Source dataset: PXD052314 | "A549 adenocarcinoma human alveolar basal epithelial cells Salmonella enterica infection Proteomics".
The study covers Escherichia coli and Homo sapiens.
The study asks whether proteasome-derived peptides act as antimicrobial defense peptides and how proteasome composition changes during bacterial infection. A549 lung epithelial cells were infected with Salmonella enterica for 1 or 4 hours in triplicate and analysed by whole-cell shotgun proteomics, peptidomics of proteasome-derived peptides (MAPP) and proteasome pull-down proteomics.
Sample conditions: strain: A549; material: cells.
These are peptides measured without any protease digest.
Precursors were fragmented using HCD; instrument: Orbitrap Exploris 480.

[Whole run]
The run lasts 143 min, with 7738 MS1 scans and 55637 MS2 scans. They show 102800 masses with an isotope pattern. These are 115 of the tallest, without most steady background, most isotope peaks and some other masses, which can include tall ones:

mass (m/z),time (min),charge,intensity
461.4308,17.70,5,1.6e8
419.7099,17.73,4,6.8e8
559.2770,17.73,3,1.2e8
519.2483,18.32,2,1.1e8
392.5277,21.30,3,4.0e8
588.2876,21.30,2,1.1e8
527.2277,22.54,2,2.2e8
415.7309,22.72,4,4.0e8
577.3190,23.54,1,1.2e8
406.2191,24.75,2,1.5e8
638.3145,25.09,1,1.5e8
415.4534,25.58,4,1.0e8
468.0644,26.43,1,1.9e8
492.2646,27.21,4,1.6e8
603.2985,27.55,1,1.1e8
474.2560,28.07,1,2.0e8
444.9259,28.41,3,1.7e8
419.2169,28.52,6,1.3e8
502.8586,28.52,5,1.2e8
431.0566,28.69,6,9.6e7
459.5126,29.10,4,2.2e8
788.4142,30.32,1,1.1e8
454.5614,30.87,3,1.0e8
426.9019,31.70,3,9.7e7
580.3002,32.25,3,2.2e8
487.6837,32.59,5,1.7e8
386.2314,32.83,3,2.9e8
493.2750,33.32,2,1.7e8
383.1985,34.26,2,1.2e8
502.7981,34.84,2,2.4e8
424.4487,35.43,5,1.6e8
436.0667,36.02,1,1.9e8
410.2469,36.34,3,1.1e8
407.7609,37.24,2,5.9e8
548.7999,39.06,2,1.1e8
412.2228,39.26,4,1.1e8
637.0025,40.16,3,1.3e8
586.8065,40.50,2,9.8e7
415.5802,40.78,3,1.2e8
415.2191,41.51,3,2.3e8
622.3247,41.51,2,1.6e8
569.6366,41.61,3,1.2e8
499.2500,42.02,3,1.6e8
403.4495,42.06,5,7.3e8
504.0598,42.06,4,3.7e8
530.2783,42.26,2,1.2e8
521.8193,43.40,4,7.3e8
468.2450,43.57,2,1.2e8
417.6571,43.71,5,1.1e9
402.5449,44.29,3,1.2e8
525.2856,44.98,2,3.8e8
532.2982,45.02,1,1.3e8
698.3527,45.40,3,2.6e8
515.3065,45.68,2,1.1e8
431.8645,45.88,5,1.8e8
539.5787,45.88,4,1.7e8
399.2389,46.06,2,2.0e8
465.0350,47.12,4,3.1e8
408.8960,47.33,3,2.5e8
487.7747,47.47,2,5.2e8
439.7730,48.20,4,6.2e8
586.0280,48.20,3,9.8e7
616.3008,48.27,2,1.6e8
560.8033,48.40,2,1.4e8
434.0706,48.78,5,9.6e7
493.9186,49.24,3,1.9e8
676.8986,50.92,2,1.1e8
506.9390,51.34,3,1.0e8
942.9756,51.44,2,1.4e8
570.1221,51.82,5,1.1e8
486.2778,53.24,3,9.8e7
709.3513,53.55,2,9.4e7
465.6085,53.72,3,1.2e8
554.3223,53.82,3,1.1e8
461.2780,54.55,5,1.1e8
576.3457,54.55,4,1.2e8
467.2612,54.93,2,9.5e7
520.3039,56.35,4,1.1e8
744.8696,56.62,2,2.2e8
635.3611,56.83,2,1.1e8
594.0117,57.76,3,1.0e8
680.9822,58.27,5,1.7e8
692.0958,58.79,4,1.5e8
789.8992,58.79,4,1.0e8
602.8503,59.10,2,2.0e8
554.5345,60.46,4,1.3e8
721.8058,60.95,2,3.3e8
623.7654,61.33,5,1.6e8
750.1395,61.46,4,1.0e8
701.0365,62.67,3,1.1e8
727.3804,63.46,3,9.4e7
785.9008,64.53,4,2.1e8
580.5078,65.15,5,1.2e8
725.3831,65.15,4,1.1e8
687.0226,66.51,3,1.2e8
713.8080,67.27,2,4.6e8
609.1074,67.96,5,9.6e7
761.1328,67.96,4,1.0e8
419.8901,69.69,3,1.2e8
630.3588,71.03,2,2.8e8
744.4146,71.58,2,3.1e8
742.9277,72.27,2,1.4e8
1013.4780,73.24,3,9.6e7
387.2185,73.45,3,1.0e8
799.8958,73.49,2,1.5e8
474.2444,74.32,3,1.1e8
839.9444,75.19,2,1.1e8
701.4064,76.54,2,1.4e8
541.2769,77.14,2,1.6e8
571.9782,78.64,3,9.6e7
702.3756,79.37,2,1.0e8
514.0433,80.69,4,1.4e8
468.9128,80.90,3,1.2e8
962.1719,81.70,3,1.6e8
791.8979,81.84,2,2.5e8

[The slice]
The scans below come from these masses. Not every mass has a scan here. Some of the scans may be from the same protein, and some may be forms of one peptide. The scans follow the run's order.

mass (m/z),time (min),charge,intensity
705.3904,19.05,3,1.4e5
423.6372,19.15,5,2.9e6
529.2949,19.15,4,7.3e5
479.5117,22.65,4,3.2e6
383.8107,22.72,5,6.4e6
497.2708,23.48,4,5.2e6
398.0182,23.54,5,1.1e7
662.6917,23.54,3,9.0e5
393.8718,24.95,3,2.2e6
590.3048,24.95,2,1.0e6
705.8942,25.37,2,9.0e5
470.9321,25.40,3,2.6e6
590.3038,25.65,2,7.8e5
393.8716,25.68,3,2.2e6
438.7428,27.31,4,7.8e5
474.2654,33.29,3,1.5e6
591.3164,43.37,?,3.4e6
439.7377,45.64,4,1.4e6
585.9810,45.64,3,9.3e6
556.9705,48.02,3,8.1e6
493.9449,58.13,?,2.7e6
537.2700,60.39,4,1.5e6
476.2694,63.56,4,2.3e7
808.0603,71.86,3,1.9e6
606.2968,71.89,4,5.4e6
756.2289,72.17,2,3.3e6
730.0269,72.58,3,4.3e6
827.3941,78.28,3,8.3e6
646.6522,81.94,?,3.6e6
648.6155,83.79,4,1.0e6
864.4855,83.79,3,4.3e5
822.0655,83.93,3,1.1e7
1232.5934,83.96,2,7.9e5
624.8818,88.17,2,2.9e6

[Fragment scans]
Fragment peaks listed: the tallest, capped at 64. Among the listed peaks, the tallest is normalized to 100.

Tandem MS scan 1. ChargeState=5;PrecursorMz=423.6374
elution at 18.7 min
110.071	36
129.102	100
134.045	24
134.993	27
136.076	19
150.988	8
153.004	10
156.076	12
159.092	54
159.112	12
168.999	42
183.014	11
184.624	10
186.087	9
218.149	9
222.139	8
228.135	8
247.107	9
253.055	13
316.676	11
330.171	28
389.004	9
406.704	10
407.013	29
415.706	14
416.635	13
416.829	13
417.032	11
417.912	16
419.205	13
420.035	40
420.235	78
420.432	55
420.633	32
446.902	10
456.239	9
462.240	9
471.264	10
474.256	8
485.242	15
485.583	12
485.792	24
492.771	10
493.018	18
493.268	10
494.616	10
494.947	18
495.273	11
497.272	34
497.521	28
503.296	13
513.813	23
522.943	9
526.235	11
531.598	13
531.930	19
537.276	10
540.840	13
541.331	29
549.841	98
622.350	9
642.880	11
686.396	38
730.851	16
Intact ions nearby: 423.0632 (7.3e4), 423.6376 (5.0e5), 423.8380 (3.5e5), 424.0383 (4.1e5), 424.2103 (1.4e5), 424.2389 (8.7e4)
Call: RKGESGQSWPRLTKERAK (confidence 90%)
Protein: Prostaglandin E synthase 3 (PTGES3, Q15185)
Interpreted peaks: 218.149 y2, 503.296 y4, 549.841 y9++, 642.880 y10++, 686.396 y11++, 471.264 b4, 415.706 b8++, 495.273 b13+++, 129.102 y1-H2O, 540.840 y9-H2O++, 541.331 y9-NH3++, 406.704 b8-H2O++, 420.035 p-H2O^5, 420.235 p-NH3^5, 159.092 immonium W, 420.432 p-NH3^5 13C, 420.633 p-NH3^5 13C2

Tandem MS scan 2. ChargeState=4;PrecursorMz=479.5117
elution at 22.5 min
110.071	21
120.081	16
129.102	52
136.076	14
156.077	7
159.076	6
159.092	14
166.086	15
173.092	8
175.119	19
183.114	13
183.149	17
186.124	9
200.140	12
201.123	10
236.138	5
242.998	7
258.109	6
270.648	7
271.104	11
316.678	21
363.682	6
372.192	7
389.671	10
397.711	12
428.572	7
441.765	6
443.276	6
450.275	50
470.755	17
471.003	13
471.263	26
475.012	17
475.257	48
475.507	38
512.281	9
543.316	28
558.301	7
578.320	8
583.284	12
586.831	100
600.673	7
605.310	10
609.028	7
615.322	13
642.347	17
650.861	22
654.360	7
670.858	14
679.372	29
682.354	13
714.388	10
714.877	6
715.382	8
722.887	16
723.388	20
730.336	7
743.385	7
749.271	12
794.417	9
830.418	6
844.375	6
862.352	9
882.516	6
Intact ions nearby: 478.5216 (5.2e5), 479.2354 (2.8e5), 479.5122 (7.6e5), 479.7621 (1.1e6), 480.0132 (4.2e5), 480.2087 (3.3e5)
Against scan 1, the neutral mass is about 199.13 Da lighter. Shared peaks include scan 1's b4. Shifted by that mass, divided by the ion's charge: scan 1's y9++ to 450.275 (y7++ here), y10++ to 543.316 (y8++ here), y11++ to 586.831 (y9++ here).
Call: RKGESGQSWPRLTKER (confidence 90%)
Protein: Prostaglandin E synthase 3 (PTGES3, Q15185)
Interpreted peaks: 175.119 y1, 450.275 y7++, 543.316 y8++, 586.831 y9++, 650.861 y10++, 679.372 y11++, 722.887 y12++, 471.263 b4, 236.138 b4++, 558.301 b5, 615.322 b6, 743.385 b7, 372.192 b7++, 830.418 b8, 882.516 y7-NH3, 441.765 y7-NH3++, 578.320 y9-NH3++, 642.347 y10-NH3++, 670.858 y11-NH3++, 270.648 b5-H2O++, 363.682 b7-NH3++, 443.276 a4, 715.382 a7, 475.012 p-H2O++++, 475.257 p-NH3++++, 186.124 int. KG, 159.092 immonium W, 475.507 p-NH3++++ 13C, 723.388 y12++ 13C

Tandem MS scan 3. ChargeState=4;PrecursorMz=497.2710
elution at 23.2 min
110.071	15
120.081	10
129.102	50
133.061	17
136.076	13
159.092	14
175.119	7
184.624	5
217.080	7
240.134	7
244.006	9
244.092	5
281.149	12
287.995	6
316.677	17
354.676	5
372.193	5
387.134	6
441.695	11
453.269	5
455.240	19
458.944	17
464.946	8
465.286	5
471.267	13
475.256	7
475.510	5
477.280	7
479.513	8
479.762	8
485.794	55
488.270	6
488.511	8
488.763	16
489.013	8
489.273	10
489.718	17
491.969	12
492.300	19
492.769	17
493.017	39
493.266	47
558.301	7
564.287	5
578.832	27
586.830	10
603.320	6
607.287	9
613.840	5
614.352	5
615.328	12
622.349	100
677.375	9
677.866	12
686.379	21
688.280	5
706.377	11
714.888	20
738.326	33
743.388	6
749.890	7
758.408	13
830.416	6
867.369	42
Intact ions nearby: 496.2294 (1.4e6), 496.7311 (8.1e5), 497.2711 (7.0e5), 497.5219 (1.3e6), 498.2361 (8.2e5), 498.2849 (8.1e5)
Compared with scan 2, this peptide measures about 71.04 Da heavier. The peaks in common include that scan's b4, b5, b6, b7, b7++ and b8. Shifted by that mass, divided by the ion's charge: that scan's y7++ to 485.794 (y8++ here), y8++ to 578.832 (y9++ here), y9++ to 622.349 (y10++ here), y10++ to 686.379 (y11++ here), y11++ to 714.888 (y12++ here).
Call: RKGESGQSWPRLTKERA (confidence 90%)
Protein: Prostaglandin E synthase 3 (PTGES3, Q15185)
Interpreted peaks: 485.794 y8++, 578.832 y9++, 622.349 y10++, 686.379 y11++, 714.888 y12++, 758.408 y13++, 471.267 b4, 558.301 b5, 615.328 b6, 743.388 b7, 372.193 b7++, 830.416 b8, 477.280 y8-NH3++, 613.840 y10-NH3++, 677.375 y11-H2O++, 677.866 y11-NH3++, 706.377 y12-NH3++, 749.890 y13-NH3++, 492.769 p-H2O++++, 493.017 p-NH3++++, 217.080 int. ES, 159.092 immonium W, 493.266 p-NH3++++ 13C

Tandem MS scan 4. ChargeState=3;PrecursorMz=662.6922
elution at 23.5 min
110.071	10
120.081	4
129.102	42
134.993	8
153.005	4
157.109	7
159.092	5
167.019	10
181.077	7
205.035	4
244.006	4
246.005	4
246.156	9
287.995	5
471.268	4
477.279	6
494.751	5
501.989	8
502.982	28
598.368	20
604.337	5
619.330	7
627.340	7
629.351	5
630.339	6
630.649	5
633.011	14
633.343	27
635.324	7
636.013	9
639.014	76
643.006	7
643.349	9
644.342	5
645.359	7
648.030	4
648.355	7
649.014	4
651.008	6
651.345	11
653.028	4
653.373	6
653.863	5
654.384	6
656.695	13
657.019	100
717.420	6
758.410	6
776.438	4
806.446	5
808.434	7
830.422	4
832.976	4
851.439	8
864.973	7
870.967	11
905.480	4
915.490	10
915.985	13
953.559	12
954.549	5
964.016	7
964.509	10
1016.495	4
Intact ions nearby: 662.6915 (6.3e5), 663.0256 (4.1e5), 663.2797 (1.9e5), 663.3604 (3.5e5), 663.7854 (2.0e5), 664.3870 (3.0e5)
The same neutral mass as scan 3, in a different charge state and at about the same time. Recurring here: scan 3's b4, b8 and y13++.
Call: RKGESGQSWPRLTKERA (confidence 99%)
Protein: Prostaglandin E synthase 3 (PTGES3, Q15185)
Interpreted peaks: 246.156 y2, 604.337 y5, 717.420 y6, 758.410 y13++, 851.439 y15++, 915.490 y16++, 471.268 b4, 830.422 b8, 1016.495 b9, 635.324 b11++, 806.446 b14++, 870.967 b15++, 953.559 y8-NH3, 477.279 y8-NH3++, 656.695 p-H2O+++, 657.019 p-NH3+++, 159.092 immonium W, 915.985 y16++ 13C

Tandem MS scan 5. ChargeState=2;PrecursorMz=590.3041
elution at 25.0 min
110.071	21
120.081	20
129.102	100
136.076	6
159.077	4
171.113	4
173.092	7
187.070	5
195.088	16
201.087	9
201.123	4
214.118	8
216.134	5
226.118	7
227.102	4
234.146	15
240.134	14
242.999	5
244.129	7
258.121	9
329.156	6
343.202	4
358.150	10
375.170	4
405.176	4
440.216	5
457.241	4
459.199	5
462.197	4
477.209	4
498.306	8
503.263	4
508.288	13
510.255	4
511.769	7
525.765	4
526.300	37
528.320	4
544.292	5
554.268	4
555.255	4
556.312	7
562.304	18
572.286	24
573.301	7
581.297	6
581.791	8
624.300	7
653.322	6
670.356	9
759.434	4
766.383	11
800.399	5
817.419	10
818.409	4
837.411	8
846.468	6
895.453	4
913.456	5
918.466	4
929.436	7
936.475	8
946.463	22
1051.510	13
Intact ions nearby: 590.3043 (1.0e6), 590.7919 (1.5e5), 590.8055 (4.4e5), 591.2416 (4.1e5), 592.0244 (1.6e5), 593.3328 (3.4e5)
Call: KDVNVNFEKS (confidence 99%)
Protein: Prostaglandin E synthase 3 (PTGES3, Q15185)
Interpreted peaks: 234.146 y2, 510.255 y4, 624.300 y5, 837.411 y7, 936.475 y8, 1051.510 y9, 244.129 b2, 343.202 b3, 457.241 b4, 556.312 b5, 670.356 b6, 817.419 b7, 946.463 b8, 918.466 y8-H2O, 226.118 b2-H2O, 227.102 b2-NH3, 440.216 b4-NH3, 653.322 b6-NH3, 800.399 b7-NH3, 929.436 b8-NH3, 216.134 a2, 581.297 p-H2O++, 581.791 p-NH3++, 120.081 immonium F

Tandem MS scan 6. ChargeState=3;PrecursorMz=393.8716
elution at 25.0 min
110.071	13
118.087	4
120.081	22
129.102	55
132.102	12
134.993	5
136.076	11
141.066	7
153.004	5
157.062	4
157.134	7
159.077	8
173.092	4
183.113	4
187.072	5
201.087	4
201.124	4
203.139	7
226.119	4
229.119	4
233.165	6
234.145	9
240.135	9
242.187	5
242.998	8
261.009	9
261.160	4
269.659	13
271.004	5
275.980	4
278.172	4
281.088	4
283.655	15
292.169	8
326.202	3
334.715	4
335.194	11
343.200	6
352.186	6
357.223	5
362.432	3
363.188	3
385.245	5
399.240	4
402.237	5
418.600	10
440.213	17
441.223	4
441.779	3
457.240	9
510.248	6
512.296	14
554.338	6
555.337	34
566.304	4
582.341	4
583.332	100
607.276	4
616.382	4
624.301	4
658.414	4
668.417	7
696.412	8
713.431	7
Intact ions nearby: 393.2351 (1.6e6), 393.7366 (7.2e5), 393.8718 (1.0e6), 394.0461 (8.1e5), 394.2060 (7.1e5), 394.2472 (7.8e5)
Same neutral mass as scan 5, at another charge and at about the same time. Shared peaks include scan 5's b3, b4, y2, y4 and y5.
Call: KDVNVNFEKS (confidence 99%)
Protein: Prostaglandin E synthase 3 (PTGES3, Q15185)
Interpreted peaks: 234.145 y2, 363.188 y3, 510.248 y4, 624.301 y5, 343.200 b3, 457.240 b4, 229.119 b4++, 173.092 y3-H2O++, 607.276 y5-NH3, 226.119 b2-H2O, 440.213 b4-NH3, 120.081 immonium F

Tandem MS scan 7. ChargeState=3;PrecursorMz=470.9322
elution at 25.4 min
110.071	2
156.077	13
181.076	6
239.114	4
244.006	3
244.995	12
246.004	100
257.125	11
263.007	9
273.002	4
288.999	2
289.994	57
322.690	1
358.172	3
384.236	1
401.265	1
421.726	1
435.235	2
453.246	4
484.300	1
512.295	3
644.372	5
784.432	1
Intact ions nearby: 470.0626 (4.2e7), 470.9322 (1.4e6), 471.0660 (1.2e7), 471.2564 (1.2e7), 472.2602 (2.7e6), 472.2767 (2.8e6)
Call: RLNQPGTPTRTAV (confidence 90%)
Protein: Dual specificity mitogen-activated protein kinase kinase 2 (MAP2K2, P36507)
Interpreted peaks: 644.372 y6, 322.690 y6++, 384.236 b3, 512.295 b4, 784.432 y8-H2O, 484.300 a4

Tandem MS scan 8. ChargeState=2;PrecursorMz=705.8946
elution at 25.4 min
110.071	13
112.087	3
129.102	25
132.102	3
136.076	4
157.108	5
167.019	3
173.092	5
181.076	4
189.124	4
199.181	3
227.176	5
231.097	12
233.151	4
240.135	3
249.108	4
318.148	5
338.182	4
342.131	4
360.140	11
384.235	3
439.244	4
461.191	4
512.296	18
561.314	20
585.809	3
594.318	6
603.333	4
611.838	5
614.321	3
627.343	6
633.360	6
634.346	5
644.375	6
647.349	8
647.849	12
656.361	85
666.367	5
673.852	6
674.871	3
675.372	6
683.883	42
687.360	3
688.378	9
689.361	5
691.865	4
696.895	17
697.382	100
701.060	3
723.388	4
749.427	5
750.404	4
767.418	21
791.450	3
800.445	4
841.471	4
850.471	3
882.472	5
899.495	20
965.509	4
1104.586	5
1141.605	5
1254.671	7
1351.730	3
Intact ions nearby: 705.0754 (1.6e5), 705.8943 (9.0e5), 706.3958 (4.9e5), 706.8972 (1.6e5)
Same neutral mass as scan 7, at another charge and at about the same time. Shared peaks include scan 7's b3, b4 and y6.
Call: RLNQPGTPTRTAV (confidence 99%)
Protein: Dual specificity mitogen-activated protein kinase kinase 2 (MAP2K2, P36507)
Interpreted peaks: 189.124 y2, 644.375 y6, 899.495 y9, 1141.605 y11, 1254.671 y12, 384.235 b3, 512.296 b4, 666.367 b6, 767.418 b7, 965.509 b9, 561.314 b10++, 611.838 b11++, 647.349 b12++, 627.343 y6-NH3, 882.472 y9-NH3, 1104.586 b10-NH3, 603.333 b11-NH3++, 696.895 p-H2O++, 697.382 p-NH3++, 173.092 int. TA, 112.087 immonium R-NH3, 647.849 b12++ 13C

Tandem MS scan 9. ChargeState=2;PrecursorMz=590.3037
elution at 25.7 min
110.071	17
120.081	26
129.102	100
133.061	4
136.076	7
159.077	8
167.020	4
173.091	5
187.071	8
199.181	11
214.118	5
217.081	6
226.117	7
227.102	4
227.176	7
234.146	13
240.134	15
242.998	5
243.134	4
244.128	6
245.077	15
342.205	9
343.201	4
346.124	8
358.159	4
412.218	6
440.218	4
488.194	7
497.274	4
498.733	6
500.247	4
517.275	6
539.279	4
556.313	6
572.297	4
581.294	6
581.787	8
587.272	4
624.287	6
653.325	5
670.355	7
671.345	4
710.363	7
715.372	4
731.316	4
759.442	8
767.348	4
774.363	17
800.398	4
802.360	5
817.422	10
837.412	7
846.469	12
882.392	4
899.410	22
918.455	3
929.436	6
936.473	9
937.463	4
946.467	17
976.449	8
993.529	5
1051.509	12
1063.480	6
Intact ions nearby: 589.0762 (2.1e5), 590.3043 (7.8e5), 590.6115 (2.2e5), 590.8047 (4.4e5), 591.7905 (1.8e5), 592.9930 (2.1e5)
Same precursor as scan 5. The peaks in common include that scan's b5, b6, b7, b8, y2, y7, y8 and y9.
Call: KDVNVNFEKS (confidence 99%)
Protein: Prostaglandin E synthase 3 (PTGES3, Q15185)
Interpreted peaks: 234.146 y2, 837.412 y7, 936.473 y8, 1051.509 y9, 244.128 b2, 343.201 b3, 556.313 b5, 670.355 b6, 817.422 b7, 946.467 b8, 226.117 b2-H2O, 227.102 b2-NH3, 440.218 b4-NH3, 539.279 b5-NH3, 653.325 b6-NH3, 800.398 b7-NH3, 929.436 b8-NH3, 581.294 p-H2O++, 581.787 p-NH3++, 120.081 immonium F

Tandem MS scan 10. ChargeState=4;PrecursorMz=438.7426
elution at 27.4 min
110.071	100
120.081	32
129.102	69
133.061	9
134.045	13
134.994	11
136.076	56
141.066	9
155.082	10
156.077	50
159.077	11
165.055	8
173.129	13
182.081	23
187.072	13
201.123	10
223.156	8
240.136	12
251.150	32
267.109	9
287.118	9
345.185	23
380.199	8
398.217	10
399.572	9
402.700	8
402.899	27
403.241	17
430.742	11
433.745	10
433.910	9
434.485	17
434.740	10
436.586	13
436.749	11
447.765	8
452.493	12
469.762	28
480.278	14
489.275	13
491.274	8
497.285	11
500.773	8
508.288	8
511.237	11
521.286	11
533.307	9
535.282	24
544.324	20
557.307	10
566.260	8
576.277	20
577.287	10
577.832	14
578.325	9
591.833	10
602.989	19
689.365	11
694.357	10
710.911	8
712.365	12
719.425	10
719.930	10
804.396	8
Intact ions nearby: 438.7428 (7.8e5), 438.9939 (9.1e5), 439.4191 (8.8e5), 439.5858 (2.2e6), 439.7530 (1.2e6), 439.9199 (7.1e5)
Call: RGLAYLREKHQIMH (confidence 90%)
Protein: Dual specificity mitogen-activated protein kinase kinase 2 (MAP2K2, P36507)
Interpreted peaks: 156.077 y1, 287.118 y2, 480.278 b8++, 544.324 b9++, 511.237 y4-NH3, 434.485 p-NH3++++, 110.071 immonium H, 136.076 immonium Y, 434.740 p-NH3++++ 13C

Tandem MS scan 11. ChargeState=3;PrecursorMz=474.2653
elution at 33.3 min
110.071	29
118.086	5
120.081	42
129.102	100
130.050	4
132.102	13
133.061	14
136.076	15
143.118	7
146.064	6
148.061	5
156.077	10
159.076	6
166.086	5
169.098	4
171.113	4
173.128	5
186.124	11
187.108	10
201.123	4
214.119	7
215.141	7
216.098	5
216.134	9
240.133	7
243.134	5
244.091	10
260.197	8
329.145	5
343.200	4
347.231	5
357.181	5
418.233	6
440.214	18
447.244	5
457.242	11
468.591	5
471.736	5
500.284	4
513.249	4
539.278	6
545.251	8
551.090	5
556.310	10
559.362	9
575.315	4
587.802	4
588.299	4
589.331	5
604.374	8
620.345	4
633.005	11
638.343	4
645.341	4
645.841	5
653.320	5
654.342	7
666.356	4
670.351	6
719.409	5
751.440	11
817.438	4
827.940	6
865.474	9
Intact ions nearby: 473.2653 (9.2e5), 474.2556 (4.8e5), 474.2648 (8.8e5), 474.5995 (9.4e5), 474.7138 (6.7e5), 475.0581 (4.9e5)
Compared with scan 5, this peptide measures about 241.18 Da heavier. Shared peaks include that scan's b3, b4, b5 and b6. Shifted by that mass: that scan's y4 to 751.440 (y6 here), y5 to 865.474 (y7 here).
Call: KDVNVNFEKSKL (confidence 99%)
Protein: Prostaglandin E synthase 3 (PTGES3, Q15185)
Interpreted peaks: 132.102 y1, 260.197 y2, 347.231 y3, 604.374 y5, 751.440 y6, 865.474 y7, 589.331 y10++, 343.200 b3, 457.242 b4, 556.310 b5, 670.351 b6, 645.341 b11++, 638.343 y11-NH3++, 440.214 b4-NH3, 539.278 b5-NH3, 653.320 b6-NH3, 216.134 a2, 468.591 p-NH3+++, 329.145 int. DVN, 120.081 immonium F, 645.841 b11++ 13C

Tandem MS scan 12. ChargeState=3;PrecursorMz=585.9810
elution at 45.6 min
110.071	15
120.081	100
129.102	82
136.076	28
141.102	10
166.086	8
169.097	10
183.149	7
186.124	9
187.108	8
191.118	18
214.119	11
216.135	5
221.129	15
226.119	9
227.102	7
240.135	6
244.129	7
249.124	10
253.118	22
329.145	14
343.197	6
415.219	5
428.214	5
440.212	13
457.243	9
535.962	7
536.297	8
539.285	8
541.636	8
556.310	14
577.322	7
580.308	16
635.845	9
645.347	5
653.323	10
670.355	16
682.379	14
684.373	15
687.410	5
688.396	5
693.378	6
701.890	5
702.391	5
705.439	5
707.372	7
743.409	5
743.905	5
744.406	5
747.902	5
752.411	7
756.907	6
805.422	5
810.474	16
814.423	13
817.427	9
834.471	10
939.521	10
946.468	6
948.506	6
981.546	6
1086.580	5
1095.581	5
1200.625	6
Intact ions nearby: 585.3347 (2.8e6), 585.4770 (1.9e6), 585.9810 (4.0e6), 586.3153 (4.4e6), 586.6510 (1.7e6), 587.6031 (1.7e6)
Relative to scan 11, this peptide measures about 335.15 Da heavier. Shared peaks include that scan's b3, b4, b5, b6 and b11++. Shifted by that mass, divided by the ion's charge: that scan's y3 to 682.379 (y6 here), y5 to 939.521 (y8 here), y6 to 1086.580 (y9 here), y7 to 1200.625 (y10 here), y10++ to 756.907 (y13++ here).
Call: KDVNVNFEKSKLTFS (confidence 99%)
Protein: Prostaglandin E synthase 3 (PTGES3, Q15185)
Interpreted peaks: 253.118 y2, 682.379 y6, 810.474 y7, 939.521 y8, 1086.580 y9, 1200.625 y10, 707.372 y12++, 756.907 y13++, 814.423 y14++, 244.129 b2, 343.197 b3, 457.243 b4, 556.310 b5, 670.355 b6, 817.427 b7, 946.468 b8, 645.347 b11++, 701.890 b12++, 752.411 b13++, 747.902 y13-H2O++, 805.422 y14-H2O++, 226.119 b2-H2O, 227.102 b2-NH3, 440.212 b4-NH3, 539.285 b5-NH3, 653.323 b6-NH3, 693.378 b12-NH3++, 743.409 b13-H2O++, 743.905 b13-NH3++, 216.135 a2, 580.308 p-NH3+++, 186.124 int. VN-CO, 214.119 int. VN, 221.129 int. TF-CO, 249.124 int. TF, 329.145 int. DVN, 428.214 int. DVNV, 120.081 immonium F, 702.391 b12++ 13C, 744.406 b13-NH3++ 13C

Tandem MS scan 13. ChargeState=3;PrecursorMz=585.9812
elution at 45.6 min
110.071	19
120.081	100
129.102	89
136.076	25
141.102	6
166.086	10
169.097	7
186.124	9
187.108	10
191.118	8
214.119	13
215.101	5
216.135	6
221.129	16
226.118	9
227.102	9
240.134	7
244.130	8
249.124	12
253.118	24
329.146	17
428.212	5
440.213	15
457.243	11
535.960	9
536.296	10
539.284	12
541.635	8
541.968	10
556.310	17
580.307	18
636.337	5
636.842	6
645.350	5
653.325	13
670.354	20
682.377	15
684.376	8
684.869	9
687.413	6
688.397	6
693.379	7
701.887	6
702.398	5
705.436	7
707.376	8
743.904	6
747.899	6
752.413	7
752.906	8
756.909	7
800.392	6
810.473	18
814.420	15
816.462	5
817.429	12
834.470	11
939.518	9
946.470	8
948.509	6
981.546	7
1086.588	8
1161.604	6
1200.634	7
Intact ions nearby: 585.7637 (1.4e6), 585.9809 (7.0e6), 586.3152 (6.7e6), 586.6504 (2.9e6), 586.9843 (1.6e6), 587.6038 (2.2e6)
The same precursor as scan 12 and at about the same time. Recurring here: that scan's y6, y7, y8, y9, y10, y12++, y13++ and y14++.
Call: KDVNVNFEKSKLTFS (confidence 99%)
Protein: Prostaglandin E synthase 3 (PTGES3, Q15185)
Interpreted peaks: 253.118 y2, 682.377 y6, 810.473 y7, 939.518 y8, 1086.588 y9, 1200.634 y10, 707.376 y12++, 756.909 y13++, 814.420 y14++, 244.130 b2, 457.243 b4, 556.310 b5, 670.354 b6, 817.429 b7, 946.470 b8, 1161.604 b10, 645.350 b11++, 701.887 b12++, 752.413 b13++, 747.899 y13-H2O++, 226.118 b2-H2O, 227.102 b2-NH3, 440.213 b4-NH3, 539.284 b5-NH3, 653.325 b6-NH3, 800.392 b7-NH3, 636.337 b11-H2O++, 636.842 b11-NH3++, 693.379 b12-NH3++, 743.904 b13-NH3++, 216.135 a2, 580.307 p-NH3+++, 186.124 int. VN-CO, 187.108 int. DV-CO, 214.119 int. VN, 215.101 int. DV, 221.129 int. TF-CO, 249.124 int. TF, 329.146 int. DVN, 428.212 int. DVNV, 120.081 immonium F

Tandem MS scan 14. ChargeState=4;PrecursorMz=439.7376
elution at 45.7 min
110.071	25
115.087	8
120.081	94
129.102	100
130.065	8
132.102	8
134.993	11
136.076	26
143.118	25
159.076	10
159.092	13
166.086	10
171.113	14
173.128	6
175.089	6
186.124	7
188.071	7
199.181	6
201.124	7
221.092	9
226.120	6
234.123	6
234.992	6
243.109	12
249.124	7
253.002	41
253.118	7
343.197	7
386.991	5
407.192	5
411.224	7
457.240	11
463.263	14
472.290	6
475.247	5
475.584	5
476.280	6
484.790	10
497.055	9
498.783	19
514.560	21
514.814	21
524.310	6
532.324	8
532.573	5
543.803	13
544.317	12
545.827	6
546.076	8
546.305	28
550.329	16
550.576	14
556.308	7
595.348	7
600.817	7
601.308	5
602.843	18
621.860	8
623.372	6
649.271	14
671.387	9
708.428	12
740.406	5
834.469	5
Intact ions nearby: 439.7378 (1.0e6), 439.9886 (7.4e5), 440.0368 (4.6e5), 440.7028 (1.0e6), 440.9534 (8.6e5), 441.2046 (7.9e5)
The same neutral mass as scan 12, at another charge and at about the same time. The peaks in common include that scan's b3, b4, b5 and y2.
Call: KDVNVNFEKSKLTFS (confidence 90%)
Protein: Prostaglandin E synthase 3 (PTGES3, Q15185)
Interpreted peaks: 253.118 y2, 595.348 y5, 600.817 y10++, 343.197 b3, 457.240 b4, 556.308 b5, 226.120 b2-H2O, 120.081 immonium F

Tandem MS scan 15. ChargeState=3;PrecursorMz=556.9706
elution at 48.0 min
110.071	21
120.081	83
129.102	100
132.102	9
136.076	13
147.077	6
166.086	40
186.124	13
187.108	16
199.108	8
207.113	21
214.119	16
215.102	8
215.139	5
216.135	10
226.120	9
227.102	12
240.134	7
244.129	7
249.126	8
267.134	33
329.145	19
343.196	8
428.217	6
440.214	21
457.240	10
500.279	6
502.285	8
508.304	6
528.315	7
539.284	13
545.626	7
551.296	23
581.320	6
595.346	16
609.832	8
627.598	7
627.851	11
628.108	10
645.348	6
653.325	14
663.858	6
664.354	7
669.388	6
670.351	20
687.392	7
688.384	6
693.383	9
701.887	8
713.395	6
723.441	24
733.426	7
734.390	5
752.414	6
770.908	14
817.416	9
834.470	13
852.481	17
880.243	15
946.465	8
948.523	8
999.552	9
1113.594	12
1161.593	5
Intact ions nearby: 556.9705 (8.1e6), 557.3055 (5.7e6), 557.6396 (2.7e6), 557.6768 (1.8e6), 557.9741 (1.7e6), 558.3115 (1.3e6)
Compared with scan 12, this peptide measures about 87.03 Da lighter. Shared peaks include that scan's b3, b4, b6, b7, b8, b11++, b12++ and b13++. Shifted by that mass: that scan's y2 to 166.086 (y1 here), y6 to 595.346 (y5 here), y7 to 723.441 (y6 here), y8 to 852.481 (y7 here), y9 to 999.552 (y8 here).
Call: KDVNVNFEKSKLTF (confidence 99%)
Protein: Prostaglandin E synthase 3 (PTGES3, Q15185)
Interpreted peaks: 166.086 y1, 267.134 y2, 595.346 y5, 723.441 y6, 852.481 y7, 999.552 y8, 500.279 y8++, 1113.594 y9, 663.858 y11++, 713.395 y12++, 770.908 y13++, 244.129 b2, 343.196 b3, 457.240 b4, 670.351 b6, 817.416 b7, 946.465 b8, 1161.593 b10, 645.348 b11++, 701.887 b12++, 752.414 b13++, 249.126 y2-H2O, 834.470 y7-H2O, 226.120 b2-H2O, 227.102 b2-NH3, 440.214 b4-NH3, 539.284 b5-NH3, 653.325 b6-NH3, 693.383 b12-NH3++, 216.135 a2, 551.296 p-NH3+++, 186.124 int. VN-CO, 187.108 int. DV-CO, 214.119 int. VN, 215.102 int. DV, 215.139 int. LT, 329.145 int. DVN, 428.217 int. DVNV, 120.081 immonium F

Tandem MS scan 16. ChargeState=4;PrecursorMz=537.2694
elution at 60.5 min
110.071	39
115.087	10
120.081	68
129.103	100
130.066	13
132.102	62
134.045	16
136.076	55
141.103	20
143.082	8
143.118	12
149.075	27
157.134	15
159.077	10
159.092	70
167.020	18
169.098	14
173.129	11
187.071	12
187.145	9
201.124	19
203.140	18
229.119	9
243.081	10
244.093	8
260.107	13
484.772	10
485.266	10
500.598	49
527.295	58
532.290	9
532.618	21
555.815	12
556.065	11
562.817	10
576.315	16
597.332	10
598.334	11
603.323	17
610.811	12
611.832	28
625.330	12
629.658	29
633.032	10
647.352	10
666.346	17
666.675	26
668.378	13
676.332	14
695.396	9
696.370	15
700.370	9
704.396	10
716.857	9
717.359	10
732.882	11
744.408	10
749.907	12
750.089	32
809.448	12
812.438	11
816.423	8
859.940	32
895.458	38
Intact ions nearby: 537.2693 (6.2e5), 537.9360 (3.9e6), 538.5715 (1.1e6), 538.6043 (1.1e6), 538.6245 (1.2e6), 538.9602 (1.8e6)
Call: MQPASAKWYDRRDYVFI (confidence 99%)
Protein: Prostaglandin E synthase 3 (PTGES3, Q15185)
Interpreted peaks: 132.102 y1, 812.438 y6, 484.772 y7++, 716.857 y10++, 816.423 y12++, 859.940 y13++, 895.458 y14++, 629.658 y15+++, 260.107 b2, 243.081 b2-NH3, 120.081 immonium F, 136.076 immonium Y, 159.092 immonium W, 717.359 y10++ 13C

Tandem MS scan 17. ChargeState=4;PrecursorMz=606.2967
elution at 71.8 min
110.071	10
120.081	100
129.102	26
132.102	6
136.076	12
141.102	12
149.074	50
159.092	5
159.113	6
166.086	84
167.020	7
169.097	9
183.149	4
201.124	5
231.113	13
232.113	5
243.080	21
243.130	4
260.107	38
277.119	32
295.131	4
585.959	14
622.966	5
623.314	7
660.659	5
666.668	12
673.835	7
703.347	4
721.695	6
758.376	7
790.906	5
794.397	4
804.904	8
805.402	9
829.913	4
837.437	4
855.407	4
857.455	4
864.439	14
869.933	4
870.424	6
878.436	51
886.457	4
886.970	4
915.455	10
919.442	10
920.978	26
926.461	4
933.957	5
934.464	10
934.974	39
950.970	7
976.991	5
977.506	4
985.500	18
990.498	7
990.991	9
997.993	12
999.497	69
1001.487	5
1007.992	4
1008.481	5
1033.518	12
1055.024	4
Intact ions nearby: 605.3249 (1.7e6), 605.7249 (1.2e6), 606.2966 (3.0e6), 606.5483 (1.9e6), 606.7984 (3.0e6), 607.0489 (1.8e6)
Compared with scan 16, this peptide measures about 276.11 Da heavier. The peaks in common include that scan's b2. Shifted by that mass, divided by the ion's charge: scan 16's y13++ to 997.993 (y15++ here), y14++ to 1033.518 (y16++ here), y15+++ to 721.695 (y17+++ here).
Call: MQPASAKWYDRRDYVFIEF (confidence 90%)
Protein: Prostaglandin E synthase 3 (PTGES3, Q15185)
Interpreted peaks: 166.086 y1, 295.131 y2, 997.993 y15++, 1033.518 y16++, 721.695 y17+++, 260.107 b2, 934.464 b15++, 623.314 b15+++, 1007.992 b16++, 277.119 y2-H2O, 243.080 b2-NH3, 794.397 b13-H2O++, 232.113 a2, 120.081 immonium F, 136.076 immonium Y, 159.092 immonium W

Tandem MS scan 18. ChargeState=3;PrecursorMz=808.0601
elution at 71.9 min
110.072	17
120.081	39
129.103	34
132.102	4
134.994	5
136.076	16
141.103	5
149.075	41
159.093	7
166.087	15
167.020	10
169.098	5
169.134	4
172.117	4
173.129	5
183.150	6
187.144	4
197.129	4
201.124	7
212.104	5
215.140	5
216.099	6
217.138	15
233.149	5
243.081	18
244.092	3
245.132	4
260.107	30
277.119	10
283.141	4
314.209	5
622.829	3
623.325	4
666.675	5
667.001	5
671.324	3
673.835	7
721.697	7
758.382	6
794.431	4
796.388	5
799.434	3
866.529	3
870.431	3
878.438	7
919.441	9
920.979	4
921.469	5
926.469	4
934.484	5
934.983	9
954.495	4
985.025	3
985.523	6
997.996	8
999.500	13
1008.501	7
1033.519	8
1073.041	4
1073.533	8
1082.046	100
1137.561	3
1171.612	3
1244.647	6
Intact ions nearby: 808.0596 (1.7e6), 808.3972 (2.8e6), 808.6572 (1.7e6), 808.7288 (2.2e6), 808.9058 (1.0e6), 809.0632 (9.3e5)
The same neutral mass as scan 17, at another charge and at about the same time. Shared peaks include that scan's b2, y1, y15++, y16++ and y17+++.
Call: MQPASAKWYDRRDYVFIEF (confidence 90%)
Protein: Prostaglandin E synthase 3 (PTGES3, Q15185)
Interpreted peaks: 166.087 y1, 1244.647 y9, 622.829 y9++, 997.996 y15++, 1033.519 y16++, 1082.046 y17++, 721.697 y17+++, 260.107 b2, 277.119 y2-H2O, 1073.041 y17-H2O++, 1073.533 y17-NH3++, 1137.561 y18-NH3++, 243.081 b2-NH3, 141.103 int. PA-CO, 169.098 int. PA, 120.081 immonium F, 136.076 immonium Y, 159.093 immonium W, 623.325 y9++ 13C

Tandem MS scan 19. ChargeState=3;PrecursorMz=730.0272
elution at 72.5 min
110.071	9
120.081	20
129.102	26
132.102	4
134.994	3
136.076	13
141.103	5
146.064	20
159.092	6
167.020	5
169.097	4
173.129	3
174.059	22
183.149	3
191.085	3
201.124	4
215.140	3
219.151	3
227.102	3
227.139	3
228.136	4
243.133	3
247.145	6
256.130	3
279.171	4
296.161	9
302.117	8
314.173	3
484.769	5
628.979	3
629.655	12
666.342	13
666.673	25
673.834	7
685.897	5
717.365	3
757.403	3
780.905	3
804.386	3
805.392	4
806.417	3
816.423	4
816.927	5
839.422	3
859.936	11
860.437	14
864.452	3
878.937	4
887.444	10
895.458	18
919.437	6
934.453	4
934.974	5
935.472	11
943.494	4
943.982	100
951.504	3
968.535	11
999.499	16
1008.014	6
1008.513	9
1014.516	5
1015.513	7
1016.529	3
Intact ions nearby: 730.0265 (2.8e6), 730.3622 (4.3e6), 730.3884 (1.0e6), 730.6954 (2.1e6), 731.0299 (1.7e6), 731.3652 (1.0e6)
Relative to scan 16, the neutral mass is about 42.01 Da heavier. Shared peaks include that scan's y1, y7++, y12++, y13++, y14++ and y15+++. Moved by the same mass: that scan's b2 to 302.117.
Call: [Acetyl]-MQPASAKWYDRRDYVFI (confidence 99%)
Protein: Prostaglandin E synthase 3 (PTGES3, Q15185)
Interpreted peaks: 132.102 y1, 279.171 y2, 968.535 y7, 484.769 y7++, 780.905 y11++, 816.423 y12++, 859.936 y13++, 895.458 y14++, 943.982 y15++, 629.655 y15+++, 1008.014 y16++, 174.059 b1, 302.117 b2, 951.504 y7-NH3, 934.974 y15-H2O++, 935.472 y15-NH3++, 999.499 y16-NH3++, 146.064 a1, 141.103 int. PA-CO, 169.097 int. PA, 219.151 int. VF-CO, 247.145 int. VF, 256.130 int. PAS, 120.081 immonium F, 136.076 immonium Y, 159.092 immonium W, 816.927 y12++ 13C, 860.437 y13++ 13C, 1008.513 y16++ 13C

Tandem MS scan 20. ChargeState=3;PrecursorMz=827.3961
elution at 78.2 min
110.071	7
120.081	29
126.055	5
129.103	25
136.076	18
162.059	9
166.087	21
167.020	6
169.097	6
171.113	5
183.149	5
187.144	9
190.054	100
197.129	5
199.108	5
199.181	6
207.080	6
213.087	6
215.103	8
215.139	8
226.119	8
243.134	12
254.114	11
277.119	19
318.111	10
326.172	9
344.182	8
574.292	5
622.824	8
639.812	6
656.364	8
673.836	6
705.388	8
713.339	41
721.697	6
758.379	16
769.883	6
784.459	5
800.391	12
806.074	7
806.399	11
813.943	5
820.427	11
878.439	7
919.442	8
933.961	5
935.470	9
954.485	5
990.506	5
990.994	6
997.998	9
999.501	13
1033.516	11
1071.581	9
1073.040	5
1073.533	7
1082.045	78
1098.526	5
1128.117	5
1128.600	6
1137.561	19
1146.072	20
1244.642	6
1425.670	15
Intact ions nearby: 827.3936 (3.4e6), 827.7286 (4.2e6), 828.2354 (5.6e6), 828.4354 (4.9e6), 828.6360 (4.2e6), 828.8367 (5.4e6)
Relative to scan 18, this peptide measures about 58.01 Da heavier. Recurring here: that scan's y1, y9, y9++, y15++, y16++, y17++ and y17+++. Moved by the same mass: that scan's b2 to 318.111.
Call: [Acetyl]-M[Oxidation]QPASAKWYDRRDYVFIEF (confidence 90%)
Protein: Prostaglandin E synthase 3 (PTGES3, Q15185)
Interpreted peaks: 166.087 y1, 1244.642 y9, 622.824 y9++, 954.485 y14++, 997.998 y15++, 1033.516 y16++, 1082.045 y17++, 721.697 y17+++, 1146.072 y18++, 190.054 b1, 318.111 b2, 277.119 y2-H2O, 1073.040 y17-H2O++, 1073.533 y17-NH3++, 1137.561 y18-NH3++, 254.114 b2-CH4SO, 162.059 a1, 169.097 int. PA, 215.139 int. IE-CO, 226.119 int. QP, 243.134 int. IE, 120.081 immonium F, 136.076 immonium Y

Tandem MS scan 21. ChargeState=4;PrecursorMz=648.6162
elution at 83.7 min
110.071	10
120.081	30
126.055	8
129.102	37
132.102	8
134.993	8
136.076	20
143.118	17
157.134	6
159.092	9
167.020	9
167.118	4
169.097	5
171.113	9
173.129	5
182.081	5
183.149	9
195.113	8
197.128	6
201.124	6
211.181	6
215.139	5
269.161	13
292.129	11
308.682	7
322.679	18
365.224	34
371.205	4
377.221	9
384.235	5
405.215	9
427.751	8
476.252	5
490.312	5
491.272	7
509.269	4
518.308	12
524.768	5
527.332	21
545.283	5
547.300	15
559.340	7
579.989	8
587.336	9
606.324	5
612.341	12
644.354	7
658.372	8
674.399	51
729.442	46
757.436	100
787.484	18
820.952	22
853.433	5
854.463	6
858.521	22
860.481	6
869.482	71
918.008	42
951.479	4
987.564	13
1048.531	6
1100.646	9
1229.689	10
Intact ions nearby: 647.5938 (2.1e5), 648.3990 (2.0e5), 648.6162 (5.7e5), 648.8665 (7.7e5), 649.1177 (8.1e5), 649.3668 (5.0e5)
Call: AVGRYPIPPPDAKELEAIFGRPVV (confidence 99%)
Protein: Dual specificity mitogen-activated protein kinase kinase 2 (MAP2K2, P36507)
Interpreted peaks: 527.332 y5, 674.399 y6, 787.484 y7, 858.521 y8, 987.564 y9, 1100.646 y10, 1229.689 y11, 820.952 y15++, 869.482 y16++, 579.989 y16+++, 918.008 y17++, 612.341 y17+++, 171.113 b2, 384.235 b4, 547.300 b5, 644.354 b6, 322.679 b6++, 757.436 b7, 427.751 b8++, 860.481 y16-H2O++, 143.118 a2, 729.442 a7, 167.118 int. PP-CO, 195.113 int. PP, 197.128 int. PV, 509.269 int. PPDAK, 606.324 int. PPPDAK, 120.081 immonium F, 136.076 immonium Y

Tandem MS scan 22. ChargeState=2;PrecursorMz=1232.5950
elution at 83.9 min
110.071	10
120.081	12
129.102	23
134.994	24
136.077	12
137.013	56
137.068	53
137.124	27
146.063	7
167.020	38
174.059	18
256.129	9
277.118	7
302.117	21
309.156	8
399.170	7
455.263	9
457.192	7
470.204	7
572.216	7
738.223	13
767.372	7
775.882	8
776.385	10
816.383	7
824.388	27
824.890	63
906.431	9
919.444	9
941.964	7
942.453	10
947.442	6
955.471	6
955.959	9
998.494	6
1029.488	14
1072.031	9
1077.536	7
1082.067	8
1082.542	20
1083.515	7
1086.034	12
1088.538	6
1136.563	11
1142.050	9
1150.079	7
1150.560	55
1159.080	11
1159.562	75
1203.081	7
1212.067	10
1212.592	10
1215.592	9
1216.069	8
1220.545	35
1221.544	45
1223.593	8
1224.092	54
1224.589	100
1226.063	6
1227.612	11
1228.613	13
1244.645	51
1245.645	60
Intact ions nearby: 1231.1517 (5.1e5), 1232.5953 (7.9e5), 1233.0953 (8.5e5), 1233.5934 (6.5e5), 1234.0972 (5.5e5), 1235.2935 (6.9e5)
Relative to scan 20, this peptide measures about 15.99 Da lighter. The peaks in common include that scan's y9. Shifted by that mass: that scan's b1 to 174.059, b2 to 302.117.
Call: [Acetyl]-MQPASAKWYDRRDYVFIEF (confidence 99%)
Protein: Prostaglandin E synthase 3 (PTGES3, Q15185)
Interpreted peaks: 1088.538 y8, 1244.645 y9, 174.059 b1, 302.117 b2, 399.170 b3, 470.204 b4, 942.453 b8, 1220.545 b10, 824.388 b13++, 277.118 y2-H2O, 1227.612 y9-NH3, 146.063 a1, 1223.593 p-H2O++, 1224.092 p-NH3++, 256.129 int. PAS, 455.263 int. PASAK, 120.081 immonium F, 136.077 immonium Y, 1221.544 b10 13C, 1224.589 p-NH3++ 13C, 1228.613 y9-NH3 13C, 1245.645 y9 13C

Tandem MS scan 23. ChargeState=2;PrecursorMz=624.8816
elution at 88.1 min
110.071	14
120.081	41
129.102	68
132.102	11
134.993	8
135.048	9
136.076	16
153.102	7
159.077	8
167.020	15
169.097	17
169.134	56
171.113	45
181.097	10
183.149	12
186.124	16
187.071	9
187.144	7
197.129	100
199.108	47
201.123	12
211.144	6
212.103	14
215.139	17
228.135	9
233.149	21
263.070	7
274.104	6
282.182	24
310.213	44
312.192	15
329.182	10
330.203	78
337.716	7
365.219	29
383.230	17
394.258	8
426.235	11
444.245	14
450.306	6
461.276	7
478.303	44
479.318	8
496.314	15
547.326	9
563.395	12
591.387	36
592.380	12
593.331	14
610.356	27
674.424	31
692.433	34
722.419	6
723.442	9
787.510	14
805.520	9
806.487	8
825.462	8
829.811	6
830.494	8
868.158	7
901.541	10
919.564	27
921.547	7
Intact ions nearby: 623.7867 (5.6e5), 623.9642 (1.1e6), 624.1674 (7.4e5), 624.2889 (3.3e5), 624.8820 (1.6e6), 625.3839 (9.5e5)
Call: PVLPALTINPTI (confidence 99%)
Protein: Dual specificity mitogen-activated protein kinase kinase 2 (MAP2K2, P36507)
Interpreted peaks: 132.102 y1, 233.149 y2, 330.203 y3, 444.245 y4, 197.129 b2, 310.213 b3, 478.303 b5, 591.387 b6, 692.433 b7, 805.520 b8, 919.564 b9, 215.139 y2-H2O, 312.192 y3-H2O, 426.235 y4-H2O, 921.547 y9-H2O, 674.424 b7-H2O, 787.510 b8-H2O, 169.134 a2, 450.306 a5, 563.395 a6, 169.097 int. PA, 171.113 int. PT-CO, 181.097 int. PT-H2O, 183.149 int. LP-CO, 199.108 int. PT, 211.144 int. LP, 212.103 int. NP, 228.135 int. IN, 282.182 int. LPA, 329.182 int. TIN, 383.230 int. PALT, 496.314 int. PALTI, 610.356 int. PALTIN

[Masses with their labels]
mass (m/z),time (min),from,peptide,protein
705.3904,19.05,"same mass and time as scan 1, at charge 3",RKGESGQSWPRLTKERAK,PTGES3
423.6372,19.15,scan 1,RKGESGQSWPRLTKERAK,PTGES3
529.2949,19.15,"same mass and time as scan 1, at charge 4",RKGESGQSWPRLTKERAK,PTGES3
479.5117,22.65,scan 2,RKGESGQSWPRLTKER,PTGES3
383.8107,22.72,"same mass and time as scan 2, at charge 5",RKGESGQSWPRLTKER,PTGES3
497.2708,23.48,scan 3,RKGESGQSWPRLTKERA,PTGES3
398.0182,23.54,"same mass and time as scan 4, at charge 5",RKGESGQSWPRLTKERA,PTGES3
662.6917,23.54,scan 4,RKGESGQSWPRLTKERA,PTGES3
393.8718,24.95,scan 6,KDVNVNFEKS,PTGES3
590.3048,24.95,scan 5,KDVNVNFEKS,PTGES3
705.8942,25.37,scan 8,RLNQPGTPTRTAV,MAP2K2
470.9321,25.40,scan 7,RLNQPGTPTRTAV,MAP2K2
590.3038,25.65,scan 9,KDVNVNFEKS,PTGES3
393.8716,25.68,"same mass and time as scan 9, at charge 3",KDVNVNFEKS,PTGES3
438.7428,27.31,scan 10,RGLAYLREKHQIMH,MAP2K2
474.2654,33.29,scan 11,KDVNVNFEKSKL,PTGES3
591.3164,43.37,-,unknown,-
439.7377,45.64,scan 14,KDVNVNFEKSKLTFS,PTGES3
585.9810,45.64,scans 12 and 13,KDVNVNFEKSKLTFS,PTGES3
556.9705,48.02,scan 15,KDVNVNFEKSKLTF,PTGES3
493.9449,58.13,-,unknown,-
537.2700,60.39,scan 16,MQPASAKWYDRRDYVFI,PTGES3
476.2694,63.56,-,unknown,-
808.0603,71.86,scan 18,MQPASAKWYDRRDYVFIEF,PTGES3
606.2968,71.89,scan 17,MQPASAKWYDRRDYVFIEF,PTGES3
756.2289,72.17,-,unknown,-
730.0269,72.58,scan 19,[Acetyl]-MQPASAKWYDRRDYVFI,PTGES3
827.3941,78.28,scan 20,[Acetyl]-M[Oxidation]QPASAKWYDRRDYVFIEF,PTGES3
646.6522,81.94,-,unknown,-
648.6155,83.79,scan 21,AVGRYPIPPPDAKELEAIFGRPVV,MAP2K2
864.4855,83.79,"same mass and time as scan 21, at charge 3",AVGRYPIPPPDAKELEAIFGRPVV,MAP2K2
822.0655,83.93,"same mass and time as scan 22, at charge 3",[Acetyl]-MQPASAKWYDRRDYVFIEF,PTGES3
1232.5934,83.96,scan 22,[Acetyl]-MQPASAKWYDRRDYVFIEF,PTGES3
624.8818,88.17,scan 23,PVLPALTINPTI,MAP2K2

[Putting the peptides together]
- Scans 1, 2, 3, 4, 5, 6, 9, 11, 12, 13, 14, 15, 16, 17, 18, 19, 20 and 22: 9 peptides of Prostaglandin E synthase 3 (PTGES3, Q15185). These scans cover residues 1-19, 25-39 and 78-95 of its 160 residues.
- Scans 7, 8, 10, 21 and 23: 4 peptides of Dual specificity mitogen-activated protein kinase kinase 2 (MAP2K2, P36507). These scans cover residues 7-18, 179-192, 261-284 and 388-400 of its 400 residues.